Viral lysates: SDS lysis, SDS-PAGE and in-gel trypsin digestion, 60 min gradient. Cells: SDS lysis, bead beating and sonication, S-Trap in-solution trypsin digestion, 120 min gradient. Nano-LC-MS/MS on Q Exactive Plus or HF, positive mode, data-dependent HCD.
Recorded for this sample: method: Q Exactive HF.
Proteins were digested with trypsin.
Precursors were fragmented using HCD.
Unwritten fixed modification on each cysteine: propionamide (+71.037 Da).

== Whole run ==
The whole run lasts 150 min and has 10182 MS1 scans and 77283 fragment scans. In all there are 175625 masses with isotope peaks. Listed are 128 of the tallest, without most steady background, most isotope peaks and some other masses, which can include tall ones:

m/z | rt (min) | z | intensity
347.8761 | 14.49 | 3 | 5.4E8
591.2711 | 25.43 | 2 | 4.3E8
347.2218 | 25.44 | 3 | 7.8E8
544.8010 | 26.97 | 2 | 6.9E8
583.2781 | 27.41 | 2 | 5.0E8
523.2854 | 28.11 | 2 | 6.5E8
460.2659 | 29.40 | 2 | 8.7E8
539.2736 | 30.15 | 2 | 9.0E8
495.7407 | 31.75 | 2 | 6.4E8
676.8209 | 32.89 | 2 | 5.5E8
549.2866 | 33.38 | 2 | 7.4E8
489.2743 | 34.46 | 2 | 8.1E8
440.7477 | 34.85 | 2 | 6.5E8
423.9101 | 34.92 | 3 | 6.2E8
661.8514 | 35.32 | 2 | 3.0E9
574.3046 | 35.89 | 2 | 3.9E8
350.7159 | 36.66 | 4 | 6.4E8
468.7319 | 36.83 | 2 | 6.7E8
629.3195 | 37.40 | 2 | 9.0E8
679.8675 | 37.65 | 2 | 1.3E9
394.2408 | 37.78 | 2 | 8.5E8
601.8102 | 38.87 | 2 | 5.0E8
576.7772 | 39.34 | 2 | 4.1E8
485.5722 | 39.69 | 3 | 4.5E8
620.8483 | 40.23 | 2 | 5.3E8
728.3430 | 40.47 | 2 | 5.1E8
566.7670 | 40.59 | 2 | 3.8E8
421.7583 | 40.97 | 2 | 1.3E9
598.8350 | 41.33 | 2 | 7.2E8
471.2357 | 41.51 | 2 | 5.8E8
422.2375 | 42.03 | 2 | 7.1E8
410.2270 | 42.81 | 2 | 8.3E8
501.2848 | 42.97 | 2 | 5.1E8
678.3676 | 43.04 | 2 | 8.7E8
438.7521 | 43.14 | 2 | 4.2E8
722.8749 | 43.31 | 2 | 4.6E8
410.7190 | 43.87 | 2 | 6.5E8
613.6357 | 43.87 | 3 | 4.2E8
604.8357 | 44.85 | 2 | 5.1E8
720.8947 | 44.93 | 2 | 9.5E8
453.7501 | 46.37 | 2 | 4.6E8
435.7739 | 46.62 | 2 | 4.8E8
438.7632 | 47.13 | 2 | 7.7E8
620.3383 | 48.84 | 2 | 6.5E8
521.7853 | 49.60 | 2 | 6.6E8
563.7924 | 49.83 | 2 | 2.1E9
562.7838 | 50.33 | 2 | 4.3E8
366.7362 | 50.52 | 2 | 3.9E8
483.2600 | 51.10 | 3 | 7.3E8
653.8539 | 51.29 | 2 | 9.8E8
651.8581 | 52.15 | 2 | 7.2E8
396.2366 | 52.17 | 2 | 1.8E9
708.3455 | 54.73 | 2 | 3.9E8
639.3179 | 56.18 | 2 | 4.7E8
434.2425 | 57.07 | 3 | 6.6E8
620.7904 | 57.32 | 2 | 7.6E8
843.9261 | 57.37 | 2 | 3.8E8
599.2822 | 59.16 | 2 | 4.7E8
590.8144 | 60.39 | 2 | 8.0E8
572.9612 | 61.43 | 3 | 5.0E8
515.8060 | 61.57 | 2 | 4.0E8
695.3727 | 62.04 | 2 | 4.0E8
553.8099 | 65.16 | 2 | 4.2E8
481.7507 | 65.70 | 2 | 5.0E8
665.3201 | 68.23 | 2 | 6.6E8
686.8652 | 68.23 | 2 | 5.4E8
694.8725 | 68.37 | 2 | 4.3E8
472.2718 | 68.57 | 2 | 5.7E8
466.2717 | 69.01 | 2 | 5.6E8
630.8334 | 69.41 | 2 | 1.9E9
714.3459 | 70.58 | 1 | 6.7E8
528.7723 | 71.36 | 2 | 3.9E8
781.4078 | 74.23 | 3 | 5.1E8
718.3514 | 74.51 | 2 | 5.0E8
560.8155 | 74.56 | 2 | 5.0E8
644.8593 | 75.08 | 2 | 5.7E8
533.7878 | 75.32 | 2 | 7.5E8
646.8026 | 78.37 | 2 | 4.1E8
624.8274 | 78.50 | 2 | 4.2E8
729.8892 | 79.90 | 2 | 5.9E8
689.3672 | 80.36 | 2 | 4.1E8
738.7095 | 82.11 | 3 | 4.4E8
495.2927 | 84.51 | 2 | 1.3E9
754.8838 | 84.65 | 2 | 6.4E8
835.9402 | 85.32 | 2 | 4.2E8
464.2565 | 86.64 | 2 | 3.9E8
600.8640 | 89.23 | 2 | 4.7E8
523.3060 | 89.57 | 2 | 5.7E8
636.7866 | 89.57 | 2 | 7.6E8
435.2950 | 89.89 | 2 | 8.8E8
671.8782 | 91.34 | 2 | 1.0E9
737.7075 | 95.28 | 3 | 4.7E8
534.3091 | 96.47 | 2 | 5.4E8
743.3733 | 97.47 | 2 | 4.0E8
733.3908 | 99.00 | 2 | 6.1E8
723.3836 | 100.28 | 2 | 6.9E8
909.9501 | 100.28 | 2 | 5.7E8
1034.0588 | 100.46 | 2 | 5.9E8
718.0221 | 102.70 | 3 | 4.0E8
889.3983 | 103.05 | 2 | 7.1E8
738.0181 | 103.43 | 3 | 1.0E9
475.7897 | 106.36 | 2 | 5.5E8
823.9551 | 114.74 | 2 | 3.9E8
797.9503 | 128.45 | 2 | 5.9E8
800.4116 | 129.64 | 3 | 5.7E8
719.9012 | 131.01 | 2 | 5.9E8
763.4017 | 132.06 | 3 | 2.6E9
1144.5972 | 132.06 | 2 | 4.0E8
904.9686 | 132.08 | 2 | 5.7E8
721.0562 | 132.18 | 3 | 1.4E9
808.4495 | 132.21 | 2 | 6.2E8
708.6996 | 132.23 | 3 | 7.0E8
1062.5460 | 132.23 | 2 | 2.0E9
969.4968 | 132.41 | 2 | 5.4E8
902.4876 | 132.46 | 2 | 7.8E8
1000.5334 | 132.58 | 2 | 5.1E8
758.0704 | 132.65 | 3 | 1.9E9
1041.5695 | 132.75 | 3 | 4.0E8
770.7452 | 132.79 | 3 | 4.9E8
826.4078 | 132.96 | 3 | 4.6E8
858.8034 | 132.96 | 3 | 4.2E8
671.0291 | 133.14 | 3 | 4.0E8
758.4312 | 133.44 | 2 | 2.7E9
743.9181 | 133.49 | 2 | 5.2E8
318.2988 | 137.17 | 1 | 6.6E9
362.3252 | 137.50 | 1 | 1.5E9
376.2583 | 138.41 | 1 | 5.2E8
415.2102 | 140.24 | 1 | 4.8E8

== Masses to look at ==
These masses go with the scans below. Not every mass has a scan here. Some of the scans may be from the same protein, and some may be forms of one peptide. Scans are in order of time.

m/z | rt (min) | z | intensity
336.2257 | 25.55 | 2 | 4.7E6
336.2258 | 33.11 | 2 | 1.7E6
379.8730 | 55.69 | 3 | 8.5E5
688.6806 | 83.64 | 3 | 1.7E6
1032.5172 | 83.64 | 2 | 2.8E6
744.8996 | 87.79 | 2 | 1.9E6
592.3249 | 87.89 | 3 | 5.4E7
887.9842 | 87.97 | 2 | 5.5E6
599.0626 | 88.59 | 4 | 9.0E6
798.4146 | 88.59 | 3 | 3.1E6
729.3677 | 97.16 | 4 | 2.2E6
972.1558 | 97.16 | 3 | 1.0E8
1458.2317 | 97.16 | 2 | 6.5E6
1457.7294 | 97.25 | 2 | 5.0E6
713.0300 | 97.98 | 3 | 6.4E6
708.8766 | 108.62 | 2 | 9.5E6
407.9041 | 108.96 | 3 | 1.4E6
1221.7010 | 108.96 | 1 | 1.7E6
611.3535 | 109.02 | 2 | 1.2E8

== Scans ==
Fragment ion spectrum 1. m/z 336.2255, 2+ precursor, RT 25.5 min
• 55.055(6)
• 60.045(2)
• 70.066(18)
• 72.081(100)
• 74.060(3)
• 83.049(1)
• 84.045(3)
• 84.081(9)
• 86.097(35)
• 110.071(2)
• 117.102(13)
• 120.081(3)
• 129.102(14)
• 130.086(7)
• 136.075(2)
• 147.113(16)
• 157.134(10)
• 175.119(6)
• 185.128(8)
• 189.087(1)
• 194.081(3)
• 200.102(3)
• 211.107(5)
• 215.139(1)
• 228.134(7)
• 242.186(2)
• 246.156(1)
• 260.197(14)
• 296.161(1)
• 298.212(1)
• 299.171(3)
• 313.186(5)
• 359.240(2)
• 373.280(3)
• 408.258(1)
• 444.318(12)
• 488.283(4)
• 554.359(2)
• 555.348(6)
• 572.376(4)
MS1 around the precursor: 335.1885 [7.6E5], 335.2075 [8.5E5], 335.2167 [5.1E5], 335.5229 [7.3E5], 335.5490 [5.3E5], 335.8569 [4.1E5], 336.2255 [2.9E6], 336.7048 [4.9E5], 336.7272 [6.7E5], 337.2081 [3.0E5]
Annotation: 147.11: y1 +K, 260.20: y2 +L, 373.28: y3 +I, 444.32: y4 +A, 228.13: b3 +AGV, 299.17: b4 +A, 129.10: y1-H2O, 130.09: y1-NH3, 242.19: y2-H2O, 157.13: internal AI-CO, 185.13: internal AI, 298.21: internal AIL, 72.08: imm V, 84.08: imm K-NH3, 86.10: imm L/I
Call: AGVAILK - 98%

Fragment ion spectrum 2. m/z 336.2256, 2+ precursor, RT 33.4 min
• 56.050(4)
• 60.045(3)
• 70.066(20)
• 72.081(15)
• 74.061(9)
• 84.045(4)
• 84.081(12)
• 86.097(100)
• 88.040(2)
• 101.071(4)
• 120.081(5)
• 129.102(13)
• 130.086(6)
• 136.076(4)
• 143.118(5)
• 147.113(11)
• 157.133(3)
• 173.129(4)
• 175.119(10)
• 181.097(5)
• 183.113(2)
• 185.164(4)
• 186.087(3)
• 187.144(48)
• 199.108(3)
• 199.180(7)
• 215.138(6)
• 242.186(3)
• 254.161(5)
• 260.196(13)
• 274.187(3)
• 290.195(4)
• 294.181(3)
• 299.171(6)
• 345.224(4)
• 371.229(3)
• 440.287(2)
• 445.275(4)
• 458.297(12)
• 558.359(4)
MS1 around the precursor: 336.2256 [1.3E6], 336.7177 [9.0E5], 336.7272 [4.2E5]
The same precursor as scan 1, but 8 min later. Shared peaks include scan 1's b4, y1 and y2.
Annotation: 147.11: y1 +K, 260.20: y2 +L, 299.17: b4, 129.10: y1-H2O, 130.09: y1-NH3, 242.19: y2-H2O, 101.07: a2, 72.08: imm V, 84.08: imm K-NH3, 86.10: imm L/I
Call: AGVAILK - 95%

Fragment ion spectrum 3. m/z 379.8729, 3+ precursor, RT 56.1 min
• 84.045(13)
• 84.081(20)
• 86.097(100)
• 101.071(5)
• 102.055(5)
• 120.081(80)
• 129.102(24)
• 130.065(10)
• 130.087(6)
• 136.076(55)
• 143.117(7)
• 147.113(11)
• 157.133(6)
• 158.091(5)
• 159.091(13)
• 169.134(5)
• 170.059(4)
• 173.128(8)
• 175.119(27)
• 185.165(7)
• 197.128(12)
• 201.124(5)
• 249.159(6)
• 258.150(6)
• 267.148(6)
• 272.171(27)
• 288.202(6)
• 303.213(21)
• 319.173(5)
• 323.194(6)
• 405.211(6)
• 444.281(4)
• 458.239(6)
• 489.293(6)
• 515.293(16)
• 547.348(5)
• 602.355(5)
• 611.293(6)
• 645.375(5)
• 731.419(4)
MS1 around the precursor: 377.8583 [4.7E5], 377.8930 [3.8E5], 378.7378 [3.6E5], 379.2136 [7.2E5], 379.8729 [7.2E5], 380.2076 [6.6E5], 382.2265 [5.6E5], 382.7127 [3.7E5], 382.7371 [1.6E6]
Annotation: 175.12: y1 +R, 303.21: y2 +K, 515.29: y4 +PD, 258.15: y4²⁺, 158.09: y1-NH3, 458.24: b4-H2O, 101.07: a1, 173.13: internal SL-CO, 201.12: internal SL, 84.05: imm Q-NH3, 84.08: imm K-NH3, 86.10: imm L/I, 120.08: imm F
Call: QSLFFPDKR - 99%

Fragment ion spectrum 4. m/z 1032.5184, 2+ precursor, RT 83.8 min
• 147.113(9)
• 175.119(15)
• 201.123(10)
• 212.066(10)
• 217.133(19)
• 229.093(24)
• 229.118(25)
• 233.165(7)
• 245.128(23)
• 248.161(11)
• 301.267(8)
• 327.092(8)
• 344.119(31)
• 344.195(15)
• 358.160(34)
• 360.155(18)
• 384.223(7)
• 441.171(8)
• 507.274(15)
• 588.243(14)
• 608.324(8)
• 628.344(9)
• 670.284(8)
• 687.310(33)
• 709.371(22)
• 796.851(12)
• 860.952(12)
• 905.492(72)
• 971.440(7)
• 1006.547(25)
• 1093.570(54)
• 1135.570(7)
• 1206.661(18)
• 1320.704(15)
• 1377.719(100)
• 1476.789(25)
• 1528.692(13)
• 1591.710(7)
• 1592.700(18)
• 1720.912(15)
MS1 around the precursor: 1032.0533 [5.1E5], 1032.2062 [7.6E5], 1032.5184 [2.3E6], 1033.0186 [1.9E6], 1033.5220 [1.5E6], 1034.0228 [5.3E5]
Annotation: 147.11: y1 +K, 248.16: y2 +T, 507.27: y5 +STA, 608.32: y6 +T, 709.37: y7 +T, 905.49: y9 +PV, 1006.55: y10 +T, 1093.57: y11 +S, 1206.66: y12 +L, 1320.70: y13 +N, 1377.72: y14 +G, 1476.79: y15 +V, 1720.91: y17 +PF, 860.95: y17²⁺, 229.09: b2 +NN, 344.12: b3 +D, 441.17: b4 +P, 588.24: b5 +F, 687.31: b6 +V, 212.07: b2-NH3, 327.09: b3-NH3, 670.28: b6-NH3, 201.12: internal LS, 217.13: internal PF-CO, 245.13: internal PF, 344.20: internal PFV, 360.16: internal DPF, 384.22: internal VGNL, 628.34: internal PFVGNL
Call: NNDPFVGNLSTPVTTSTATK - 99%

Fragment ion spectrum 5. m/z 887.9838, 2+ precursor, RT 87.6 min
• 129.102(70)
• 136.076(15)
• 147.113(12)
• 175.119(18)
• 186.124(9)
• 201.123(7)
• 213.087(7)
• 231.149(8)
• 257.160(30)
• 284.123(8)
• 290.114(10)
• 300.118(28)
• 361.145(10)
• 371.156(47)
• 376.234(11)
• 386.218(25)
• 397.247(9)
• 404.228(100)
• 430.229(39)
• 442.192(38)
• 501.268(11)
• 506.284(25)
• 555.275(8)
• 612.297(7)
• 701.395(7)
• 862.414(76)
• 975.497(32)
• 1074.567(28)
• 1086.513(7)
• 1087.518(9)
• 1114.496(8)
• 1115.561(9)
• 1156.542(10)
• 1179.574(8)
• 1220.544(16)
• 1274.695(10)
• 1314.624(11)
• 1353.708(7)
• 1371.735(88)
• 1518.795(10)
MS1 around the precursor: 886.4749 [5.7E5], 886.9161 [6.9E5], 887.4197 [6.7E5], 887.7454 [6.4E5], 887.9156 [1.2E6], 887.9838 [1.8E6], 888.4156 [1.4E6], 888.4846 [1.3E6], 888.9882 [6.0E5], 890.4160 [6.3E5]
Annotation: 147.11: y1 +K, 862.41: y8, 975.50: y9 +L, 1074.57: y10 +V, 1371.74: y13 +PTV, 1518.80: y14 +F, 257.16: b3 +AGK, 404.23: b4 +F, 701.40: b7 +PTV, 129.10: y1-H2O, 386.22: b4-H2O, 376.23: a4, 186.12: internal GK, 201.12: internal TV
Call: AGKFPTVVLPSEDLSSK - 90%

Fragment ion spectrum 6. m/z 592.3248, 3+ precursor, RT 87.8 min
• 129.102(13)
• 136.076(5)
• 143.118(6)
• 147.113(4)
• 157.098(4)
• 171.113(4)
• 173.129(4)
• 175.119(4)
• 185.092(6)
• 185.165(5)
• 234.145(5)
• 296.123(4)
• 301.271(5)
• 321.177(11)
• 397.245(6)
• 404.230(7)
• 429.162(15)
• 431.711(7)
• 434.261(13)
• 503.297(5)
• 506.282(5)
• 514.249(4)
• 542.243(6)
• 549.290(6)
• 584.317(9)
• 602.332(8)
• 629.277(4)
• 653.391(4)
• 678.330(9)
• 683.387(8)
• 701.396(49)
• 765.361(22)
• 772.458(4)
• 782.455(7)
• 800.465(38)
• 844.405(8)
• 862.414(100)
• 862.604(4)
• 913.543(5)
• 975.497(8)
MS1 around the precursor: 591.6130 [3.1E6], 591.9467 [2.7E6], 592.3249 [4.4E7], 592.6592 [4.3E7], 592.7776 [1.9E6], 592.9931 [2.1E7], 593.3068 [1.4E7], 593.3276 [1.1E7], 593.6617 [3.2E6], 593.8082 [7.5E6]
The same neutral mass as scan 5, in a different charge state and at about the same time. The peaks in common include scan 5's b4, b7, y1, y8 and y9.
Annotation: 147.11: y1 +K, 234.15: y2 +S, 321.18: y3 +S, 434.26: y4 +L, 549.29: y5 +D, 678.33: y6 +E, 765.36: y7 +S, 862.41: y8 +P, 431.71: y8²⁺, 975.50: y9 +L, 404.23: b4, 602.33: b6 +PT, 701.40: b7 +V, 800.47: b8 +V, 913.54: b9 +L, 129.10: y1-H2O, 844.41: y8-H2O, 584.32: b6-H2O, 683.39: b7-H2O, 782.46: b8-H2O, 157.10: internal PS-CO, 185.09: internal PS, 397.25: internal PTVV, 429.16: internal PSED, 542.24: internal PSEDL, 629.28: internal PSEDLS
Call: AGKFPTVVLPSEDLSSK - 99%

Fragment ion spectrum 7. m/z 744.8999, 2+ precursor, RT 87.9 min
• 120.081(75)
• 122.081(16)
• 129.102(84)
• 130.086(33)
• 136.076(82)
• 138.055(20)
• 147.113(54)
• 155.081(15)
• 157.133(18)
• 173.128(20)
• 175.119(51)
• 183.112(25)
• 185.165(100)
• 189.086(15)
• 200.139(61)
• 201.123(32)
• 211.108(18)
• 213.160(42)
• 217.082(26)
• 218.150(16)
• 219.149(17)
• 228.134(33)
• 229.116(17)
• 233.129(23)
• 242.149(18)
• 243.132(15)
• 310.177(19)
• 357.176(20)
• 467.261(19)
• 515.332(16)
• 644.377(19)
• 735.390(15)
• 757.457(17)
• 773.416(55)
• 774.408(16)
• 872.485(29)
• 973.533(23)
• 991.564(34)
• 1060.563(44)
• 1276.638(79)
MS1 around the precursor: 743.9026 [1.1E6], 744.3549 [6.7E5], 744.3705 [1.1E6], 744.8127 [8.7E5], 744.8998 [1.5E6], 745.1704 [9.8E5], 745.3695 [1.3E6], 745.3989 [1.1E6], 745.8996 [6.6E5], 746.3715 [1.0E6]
Annotation: 175.12: y1 +R, 515.33: y4 +NIL, 644.38: y5 +E, 773.42: y6 +E, 872.49: y7 +V, 973.53: y8 +T, 1060.56: y9 +S, 1276.64: y11 +SE, 213.16: b2 +LV, 185.17: a2, 357.18: internal ENI
Call: LVSESTVEENILR - 99%

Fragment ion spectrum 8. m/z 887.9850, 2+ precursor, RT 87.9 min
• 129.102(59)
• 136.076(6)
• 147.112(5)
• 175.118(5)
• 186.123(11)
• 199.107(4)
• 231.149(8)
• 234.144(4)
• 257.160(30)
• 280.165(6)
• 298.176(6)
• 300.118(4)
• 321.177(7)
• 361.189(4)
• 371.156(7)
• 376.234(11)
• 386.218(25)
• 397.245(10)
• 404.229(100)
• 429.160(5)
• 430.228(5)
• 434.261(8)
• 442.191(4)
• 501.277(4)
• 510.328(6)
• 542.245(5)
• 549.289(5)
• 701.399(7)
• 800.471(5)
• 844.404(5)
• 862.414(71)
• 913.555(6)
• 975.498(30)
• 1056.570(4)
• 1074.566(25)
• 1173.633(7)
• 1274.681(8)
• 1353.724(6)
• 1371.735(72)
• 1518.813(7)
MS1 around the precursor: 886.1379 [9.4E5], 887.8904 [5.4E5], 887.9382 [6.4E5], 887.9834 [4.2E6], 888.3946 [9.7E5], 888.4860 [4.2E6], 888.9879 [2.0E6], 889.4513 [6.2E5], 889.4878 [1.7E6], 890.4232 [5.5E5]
The same precursor as scan 5 and at about the same time. Shared peaks include scan 5's b4, b7, y1, y8, y9, y10, y13 and y14.
Annotation: 147.11: y1 +K, 234.14: y2 +S, 321.18: y3 +S, 434.26: y4 +L, 549.29: y5 +D, 862.41: y8 +PSE, 975.50: y9 +L, 1074.57: y10 +V, 1173.63: y11 +V, 1274.68: y12 +T, 1371.74: y13 +P, 1518.81: y14 +F, 257.16: b3 +AGK, 404.23: b4 +F, 501.28: b5 +P, 701.40: b7 +TV, 800.47: b8 +V, 913.56: b9 +L, 129.10: y1-H2O, 844.40: y8-H2O, 1353.72: y13-H2O, 386.22: b4-H2O, 376.23: a4, 186.12: internal GK, 199.11: internal PT, 280.17: internal PTV-H2O, 298.18: internal PTV, 397.25: internal PTVV, 429.16: internal PSED, 510.33: internal PTVVL, 542.25: internal PSEDL
Call: AGKFPTVVLPSEDLSSK - 99%

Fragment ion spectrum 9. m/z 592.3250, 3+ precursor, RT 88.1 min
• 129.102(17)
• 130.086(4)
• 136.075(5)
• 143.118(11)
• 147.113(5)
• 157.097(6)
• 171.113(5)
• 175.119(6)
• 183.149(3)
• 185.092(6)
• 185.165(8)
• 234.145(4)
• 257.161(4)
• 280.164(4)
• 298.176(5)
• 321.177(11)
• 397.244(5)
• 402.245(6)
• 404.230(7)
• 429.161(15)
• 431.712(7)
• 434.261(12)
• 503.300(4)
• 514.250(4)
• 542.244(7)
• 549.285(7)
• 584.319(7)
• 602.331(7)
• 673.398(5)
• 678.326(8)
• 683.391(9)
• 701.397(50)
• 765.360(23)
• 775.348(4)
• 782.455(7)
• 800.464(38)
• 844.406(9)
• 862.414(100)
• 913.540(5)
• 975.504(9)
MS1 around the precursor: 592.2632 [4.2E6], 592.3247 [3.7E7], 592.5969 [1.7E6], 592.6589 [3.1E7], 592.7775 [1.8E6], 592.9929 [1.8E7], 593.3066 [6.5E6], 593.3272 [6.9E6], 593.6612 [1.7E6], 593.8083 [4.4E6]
Same neutral mass as scan 5, at another charge. The peaks in common include that scan's b3, b4, b7, y1, y8 and y9.
Annotation: 147.11: y1 +K, 234.15: y2 +S, 321.18: y3 +S, 434.26: y4 +L, 549.29: y5 +D, 678.33: y6 +E, 765.36: y7 +S, 862.41: y8 +P, 431.71: y8²⁺, 975.50: y9 +L, 257.16: b3 +AGK, 404.23: b4 +F, 602.33: b6 +PT, 701.40: b7 +V, 800.46: b8 +V, 913.54: b9 +L, 129.10: y1-H2O, 130.09: y1-NH3, 844.41: y8-H2O, 584.32: b6-H2O, 683.39: b7-H2O, 782.46: b8-H2O, 157.10: internal PS-CO, 185.09: internal PS, 280.16: internal PTV-H2O, 298.18: internal PTV, 397.24: internal PTVV, 429.16: internal PSED, 542.24: internal PSEDL
Call: AGKFPTVVLPSEDLSSK - 99%

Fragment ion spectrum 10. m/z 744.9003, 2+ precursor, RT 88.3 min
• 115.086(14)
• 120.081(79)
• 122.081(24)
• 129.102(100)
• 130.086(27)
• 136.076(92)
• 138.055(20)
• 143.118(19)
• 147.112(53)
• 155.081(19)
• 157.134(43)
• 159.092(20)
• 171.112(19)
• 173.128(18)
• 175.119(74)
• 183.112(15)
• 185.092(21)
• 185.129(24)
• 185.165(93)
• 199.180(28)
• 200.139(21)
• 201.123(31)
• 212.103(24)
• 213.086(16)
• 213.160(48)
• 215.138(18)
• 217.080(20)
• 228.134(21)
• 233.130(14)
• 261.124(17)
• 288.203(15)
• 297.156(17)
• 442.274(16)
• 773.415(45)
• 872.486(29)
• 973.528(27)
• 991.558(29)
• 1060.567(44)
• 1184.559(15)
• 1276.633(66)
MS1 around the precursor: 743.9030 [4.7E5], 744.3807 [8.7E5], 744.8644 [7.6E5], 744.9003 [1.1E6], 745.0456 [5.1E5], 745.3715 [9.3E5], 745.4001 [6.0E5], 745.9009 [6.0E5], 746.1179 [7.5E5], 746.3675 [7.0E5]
Same precursor as scan 7 and at about the same time. Shared peaks include scan 7's b2, y1, y6, y7, y8, y9 and y11.
Annotation: 175.12: y1 +R, 288.20: y2 +L, 773.42: y6, 872.49: y7 +V, 973.53: y8 +T, 1060.57: y9 +S, 1276.63: y11 +SE, 213.16: b2 +LV, 1184.56: b11-NH3, 185.17: a2
Call: LVSESTVEENILR - 99%

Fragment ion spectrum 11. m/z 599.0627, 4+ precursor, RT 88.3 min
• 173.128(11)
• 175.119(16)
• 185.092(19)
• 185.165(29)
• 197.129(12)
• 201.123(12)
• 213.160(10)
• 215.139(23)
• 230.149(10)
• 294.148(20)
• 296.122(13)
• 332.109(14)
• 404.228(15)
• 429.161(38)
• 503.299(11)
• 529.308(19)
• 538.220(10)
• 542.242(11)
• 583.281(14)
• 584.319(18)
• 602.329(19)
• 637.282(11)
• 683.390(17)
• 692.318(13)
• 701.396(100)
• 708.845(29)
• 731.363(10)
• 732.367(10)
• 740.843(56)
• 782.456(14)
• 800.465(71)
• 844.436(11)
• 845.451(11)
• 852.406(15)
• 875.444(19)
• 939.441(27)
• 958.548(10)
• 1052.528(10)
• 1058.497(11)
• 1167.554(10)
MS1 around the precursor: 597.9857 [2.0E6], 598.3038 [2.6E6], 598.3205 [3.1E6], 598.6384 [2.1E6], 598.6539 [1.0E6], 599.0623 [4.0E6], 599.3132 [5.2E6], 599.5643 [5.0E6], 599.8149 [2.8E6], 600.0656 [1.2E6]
Relative to scan 8, this peptide measures about 618.27 Da heavier. Recurring here: scan 8's b4, b7 and b8. Moved by the same mass: that scan's y2 to 852.41 (y7 here), y3 to 939.44 (y8 here), y4 to 1052.53 (y9 here), y5 to 1167.55 (y10 here).
Annotation: 294.15: y2 +M(ox)K, 538.22: y4 +DE, 637.28: y5 +V, 852.41: y7 +SK, 939.44: y8 +S, 1052.53: y9 +L, 1167.55: y10 +D, 692.32: y12²⁺ +SE, 740.84: y13²⁺ +P, 404.23: b4, 602.33: b6 +PT, 701.40: b7 +V, 800.47: b8 +V, 230.15: y2-CH4SO, 875.44: y8-CH4SO, 708.85: y13-CH4SO²⁺, 584.32: b6-H2O, 683.39: b7-H2O, 782.46: b8-H2O, 173.13: internal TV-CO, 185.09: internal PS, 185.17: internal VL-CO, 201.12: internal TV, 213.16: internal VL, 332.11: internal SED, 429.16: internal PSED, 542.24: internal PSEDL
Call: AGKFPTVVLPSEDLSSKVDEM(ox)K - 99%

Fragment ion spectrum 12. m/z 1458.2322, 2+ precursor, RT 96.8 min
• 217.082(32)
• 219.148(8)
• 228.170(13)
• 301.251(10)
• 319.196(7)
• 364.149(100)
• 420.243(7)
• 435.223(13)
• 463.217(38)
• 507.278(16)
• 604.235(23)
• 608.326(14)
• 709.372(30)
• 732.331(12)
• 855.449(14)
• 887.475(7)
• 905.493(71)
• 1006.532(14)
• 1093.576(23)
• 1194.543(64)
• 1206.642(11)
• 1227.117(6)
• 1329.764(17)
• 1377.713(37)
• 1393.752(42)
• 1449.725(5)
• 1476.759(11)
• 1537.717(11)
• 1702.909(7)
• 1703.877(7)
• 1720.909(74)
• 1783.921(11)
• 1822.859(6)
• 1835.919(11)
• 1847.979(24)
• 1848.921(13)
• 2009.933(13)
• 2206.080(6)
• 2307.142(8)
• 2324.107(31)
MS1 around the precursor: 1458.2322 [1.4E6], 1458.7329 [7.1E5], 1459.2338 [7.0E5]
Annotation: 319.20: y3 +ATK, 420.24: y4 +T, 507.28: y5 +S, 608.33: y6 +T, 709.37: y7 +T, 905.49: y9 +PV, 1006.53: y10 +T, 1093.58: y11 +S, 1206.64: y12 +L, 1377.71: y14 +GN, 1720.91: y17 +PFV, 1835.92: y18 +D, 2324.11: y22, 217.08: b2 +SE, 364.15: b3 +F, 463.22: b4 +V, 1194.54: b10, 1537.72: b13 +PFV, 2009.93: b18, 2206.08: b20 +PV, 2307.14: b21 +T, 887.48: y9-H2O, 1702.91: y17-H2O, 1703.88: y17-NH3, 435.22: a4, 228.17: internal VK, 604.24: internal PYNND
Call: SEFVKPYNNDPFVGNLSTPVTTSTATK picked at isotope +1 - 99%

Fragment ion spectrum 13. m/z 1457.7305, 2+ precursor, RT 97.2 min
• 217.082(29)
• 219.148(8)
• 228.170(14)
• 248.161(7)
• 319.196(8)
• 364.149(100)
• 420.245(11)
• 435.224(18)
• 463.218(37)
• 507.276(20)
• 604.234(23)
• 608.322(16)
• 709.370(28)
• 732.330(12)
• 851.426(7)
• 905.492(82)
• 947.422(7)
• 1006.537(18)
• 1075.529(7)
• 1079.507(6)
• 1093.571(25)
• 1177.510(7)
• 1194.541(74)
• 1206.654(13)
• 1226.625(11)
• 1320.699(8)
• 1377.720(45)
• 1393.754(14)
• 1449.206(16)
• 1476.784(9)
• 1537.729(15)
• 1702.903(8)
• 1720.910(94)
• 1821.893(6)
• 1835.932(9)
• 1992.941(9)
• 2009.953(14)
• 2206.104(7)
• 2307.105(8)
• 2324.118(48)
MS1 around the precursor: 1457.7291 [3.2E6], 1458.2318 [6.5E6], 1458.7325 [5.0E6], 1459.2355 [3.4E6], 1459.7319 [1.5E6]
Relative to scan 4, the neutral mass is about 850.42 Da heavier. Shared peaks include scan 4's y9, y10, y11, y12, y13, y14, y15 and y17. Moved by the same mass: that scan's b2 to 1079.51 (b9 here), b3 to 1194.54 (b10 here), b6 to 1537.73 (b13 here).
Annotation: 248.16: y2 +TK, 319.20: y3 +A, 420.25: y4 +T, 507.28: y5 +S, 608.32: y6 +T, 709.37: y7 +T, 905.49: y9 +PV, 1006.54: y10 +T, 1093.57: y11 +S, 1206.65: y12 +L, 1320.70: y13 +N, 1377.72: y14 +G, 1476.78: y15 +V, 1720.91: y17 +PF, 1835.93: y18 +D, 2324.12: y22, 1226.63: y23²⁺ +K, 217.08: b2 +SE, 364.15: b3 +F, 463.22: b4 +V, 851.43: b7 +KPY, 1079.51: b9 +NN, 1194.54: b10 +D, 1537.73: b13 +PFV, 1821.89: b16 +GNL, 2009.95: b18 +ST, 2307.11: b21 +PVT, 1702.90: y17-H2O, 1177.51: b10-NH3, 1992.94: b18-NH3, 435.22: a4, 1449.21: precursor-NH3²⁺, 228.17: internal VK, 604.23: internal PYNND
Call: SEFVKPYNNDPFVGNLSTPVTTSTATK - 99%

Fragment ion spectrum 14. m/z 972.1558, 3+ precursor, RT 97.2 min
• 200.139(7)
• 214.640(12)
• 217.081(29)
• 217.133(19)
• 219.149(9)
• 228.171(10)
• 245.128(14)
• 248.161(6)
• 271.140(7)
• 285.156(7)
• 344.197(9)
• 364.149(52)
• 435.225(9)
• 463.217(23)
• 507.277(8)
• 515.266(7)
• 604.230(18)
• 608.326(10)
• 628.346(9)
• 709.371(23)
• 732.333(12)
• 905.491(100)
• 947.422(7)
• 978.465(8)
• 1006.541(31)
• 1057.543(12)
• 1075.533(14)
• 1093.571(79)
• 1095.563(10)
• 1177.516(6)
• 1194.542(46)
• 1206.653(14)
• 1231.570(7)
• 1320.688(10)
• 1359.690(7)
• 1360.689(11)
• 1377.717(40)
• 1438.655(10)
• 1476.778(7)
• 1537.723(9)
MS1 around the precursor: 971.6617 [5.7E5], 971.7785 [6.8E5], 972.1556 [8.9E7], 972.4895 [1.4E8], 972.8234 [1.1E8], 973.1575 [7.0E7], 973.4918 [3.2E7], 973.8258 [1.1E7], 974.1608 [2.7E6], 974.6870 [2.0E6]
The same neutral mass as scan 13, at another charge and at about the same time. The peaks in common include that scan's y7, y9, y10, y11, y12, y13, y14 and y15.
Annotation: 248.16: y2 +TK, 507.28: y5 +STA, 608.33: y6 +T, 709.37: y7 +T, 905.49: y9 +PV, 1006.54: y10 +T, 1093.57: y11 +S, 1206.65: y12 +L, 1320.69: y13 +N, 1377.72: y14 +G, 1476.78: y15 +V, 217.08: b2 +SE, 364.15: b3 +F, 463.22: b4 +V, 1194.54: b10, 1438.66: b12 +PF, 1537.72: b13 +V, 1359.69: y14-H2O, 1360.69: y14-NH3, 1177.52: b10-NH3, 435.23: a4, 217.13: internal PF-CO, 228.17: internal VK, 245.13: internal PF, 271.14: internal VGN, 285.16: internal GNL, 344.20: internal PFV, 604.23: internal PYNND, 628.35: internal PFVGNL
Call: SEFVKPYNNDPFVGNLSTPVTTSTATK - 99%

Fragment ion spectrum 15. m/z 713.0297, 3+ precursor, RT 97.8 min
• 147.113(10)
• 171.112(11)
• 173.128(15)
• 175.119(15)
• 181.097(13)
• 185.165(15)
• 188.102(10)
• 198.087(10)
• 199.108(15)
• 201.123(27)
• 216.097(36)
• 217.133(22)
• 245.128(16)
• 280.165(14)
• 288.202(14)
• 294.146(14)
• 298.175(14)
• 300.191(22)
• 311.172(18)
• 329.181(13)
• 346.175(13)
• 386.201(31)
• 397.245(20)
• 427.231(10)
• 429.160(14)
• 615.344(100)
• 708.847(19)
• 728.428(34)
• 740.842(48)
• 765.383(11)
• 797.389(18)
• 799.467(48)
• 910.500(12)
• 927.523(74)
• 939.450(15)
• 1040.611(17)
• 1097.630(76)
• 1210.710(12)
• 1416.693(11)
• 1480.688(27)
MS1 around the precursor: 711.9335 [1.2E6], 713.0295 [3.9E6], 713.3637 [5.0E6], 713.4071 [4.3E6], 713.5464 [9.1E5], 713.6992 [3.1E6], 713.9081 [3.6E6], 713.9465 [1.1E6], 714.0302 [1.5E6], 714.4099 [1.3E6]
Relative to scan 11, the neutral mass is about 256.15 Da lighter. The peaks in common include that scan's y2, y8 and y13²⁺. Shifted by that mass: scan 11's b6 to 346.18 (b3 here).
Annotation: 147.11: y1 +K, 294.15: y2 +M(ox), 765.38: y6, 939.45: y8 +SS, 1480.69: y13, 740.84: y13²⁺, 797.39: y14²⁺ +L, 245.13: b2 +FP, 346.18: b3 +T, 708.85: y13-CH4SO²⁺, 427.23: b4-H2O, 217.13: a2, 280.17: internal PTV-H2O, 298.18: internal PTV, 300.19: internal TVV, 397.25: internal PTVV, 429.16: internal PSED
Call: FPTVVLPSEDLSSKVDEM(ox)K - 90%

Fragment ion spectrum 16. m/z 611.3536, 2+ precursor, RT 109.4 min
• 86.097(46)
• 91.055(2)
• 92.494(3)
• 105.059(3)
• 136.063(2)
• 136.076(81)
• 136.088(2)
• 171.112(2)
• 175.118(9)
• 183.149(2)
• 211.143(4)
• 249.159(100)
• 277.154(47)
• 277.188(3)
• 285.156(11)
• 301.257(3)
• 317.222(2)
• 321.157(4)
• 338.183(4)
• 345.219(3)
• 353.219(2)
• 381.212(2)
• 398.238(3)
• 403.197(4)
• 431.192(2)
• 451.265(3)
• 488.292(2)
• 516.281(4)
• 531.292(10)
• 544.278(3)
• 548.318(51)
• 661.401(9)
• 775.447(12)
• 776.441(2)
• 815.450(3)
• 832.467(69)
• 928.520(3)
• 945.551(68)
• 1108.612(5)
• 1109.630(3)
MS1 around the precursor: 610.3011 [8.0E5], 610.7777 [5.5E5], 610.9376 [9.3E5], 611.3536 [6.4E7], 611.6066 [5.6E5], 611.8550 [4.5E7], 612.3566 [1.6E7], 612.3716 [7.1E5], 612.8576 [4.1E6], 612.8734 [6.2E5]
Annotation: 175.12: y1 +R, 338.18: y2 +Y, 451.27: y3 +I, 548.32: y4 +P, 661.40: y5 +L, 775.45: y6 +N, 832.47: y7 +G, 945.55: y8 +L, 1108.61: y9 +Y, 277.15: b2 +LY, 321.16: y2-NH3, 531.29: y4-NH3, 928.52: y8-NH3, 544.28: b5-NH3, 249.16: a2, 171.11: internal LG, 183.15: internal LP-CO, 211.14: internal LP, 285.16: internal LGN, 398.24: internal LGNL, 86.10: imm L/I, 136.08: imm Y
Call: LYLGNLPIYR - 99%

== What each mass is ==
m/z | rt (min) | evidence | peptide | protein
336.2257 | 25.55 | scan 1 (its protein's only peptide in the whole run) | AGVAILK | Uncharacterized protein (A0A7S0I2C7) (rests on one peptide)
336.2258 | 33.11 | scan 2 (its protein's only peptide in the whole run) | AGVAILK | Uncharacterized protein (A0A7S0I2C7) (rests on one peptide)
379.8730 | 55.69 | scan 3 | QSLFFPDKR | Helicase C-terminal domain-containing protein (A0A7S0ERH1)
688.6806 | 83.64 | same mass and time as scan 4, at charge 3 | NNDPFVGNLSTPVTTSTATK | psaL
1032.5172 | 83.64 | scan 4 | NNDPFVGNLSTPVTTSTATK | psaL
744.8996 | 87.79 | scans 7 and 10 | LVSESTVEENILR | Helicase C-terminal domain-containing protein (A0A7S0ERH1)
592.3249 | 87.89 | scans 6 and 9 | AGKFPTVVLPSEDLSSK | Ribosomal protein (A0A7S0F5E8)
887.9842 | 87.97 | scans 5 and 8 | AGKFPTVVLPSEDLSSK | Ribosomal protein (A0A7S0F5E8)
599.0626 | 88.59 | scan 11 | AGKFPTVVLPSEDLSSKVDEM(ox)K | Ribosomal protein (A0A7S0F5E8)
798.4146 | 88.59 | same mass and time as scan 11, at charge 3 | AGKFPTVVLPSEDLSSKVDEM(ox)K | Ribosomal protein (A0A7S0F5E8)
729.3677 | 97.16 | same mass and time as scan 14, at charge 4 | SEFVKPYNNDPFVGNLSTPVTTSTATK | psaL
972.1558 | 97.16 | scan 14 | SEFVKPYNNDPFVGNLSTPVTTSTATK | psaL
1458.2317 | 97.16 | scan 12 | SEFVKPYNNDPFVGNLSTPVTTSTATK picked at isotope +1 | psaL
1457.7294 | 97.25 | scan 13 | SEFVKPYNNDPFVGNLSTPVTTSTATK | psaL
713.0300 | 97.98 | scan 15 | FPTVVLPSEDLSSKVDEM(ox)K | Ribosomal protein (A0A7S0F5E8)
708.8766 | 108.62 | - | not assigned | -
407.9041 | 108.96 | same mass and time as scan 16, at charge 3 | LYLGNLPIYR | psaL
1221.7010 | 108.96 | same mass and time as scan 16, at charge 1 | LYLGNLPIYR | psaL
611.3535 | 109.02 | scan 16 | LYLGNLPIYR | psaL

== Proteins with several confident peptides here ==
- Scans 3, 7 and 10: 2 peptides of Helicase C-terminal domain-containing protein (PANT1444_LOCUS11601, A0A7S0ERH1, Phaeocystis antarctica). These scans cover residues 40-48 and 178-190 of its 236 residues.
- Scans 4, 12, 13, 14 and 16: 3 peptides of Photosystem I reaction center subunit XI (psaL, G9FI92, Phaeocystis antarctica). These scans cover residues 2-38 of its 145 residues.
- Scans 5, 6, 8, 9, 11 and 15: 3 peptides of Ribosomal protein (PANT1444_LOCUS17041, A0A7S0F5E8, Phaeocystis antarctica). These scans cover residues 143-164 of its 229 residues.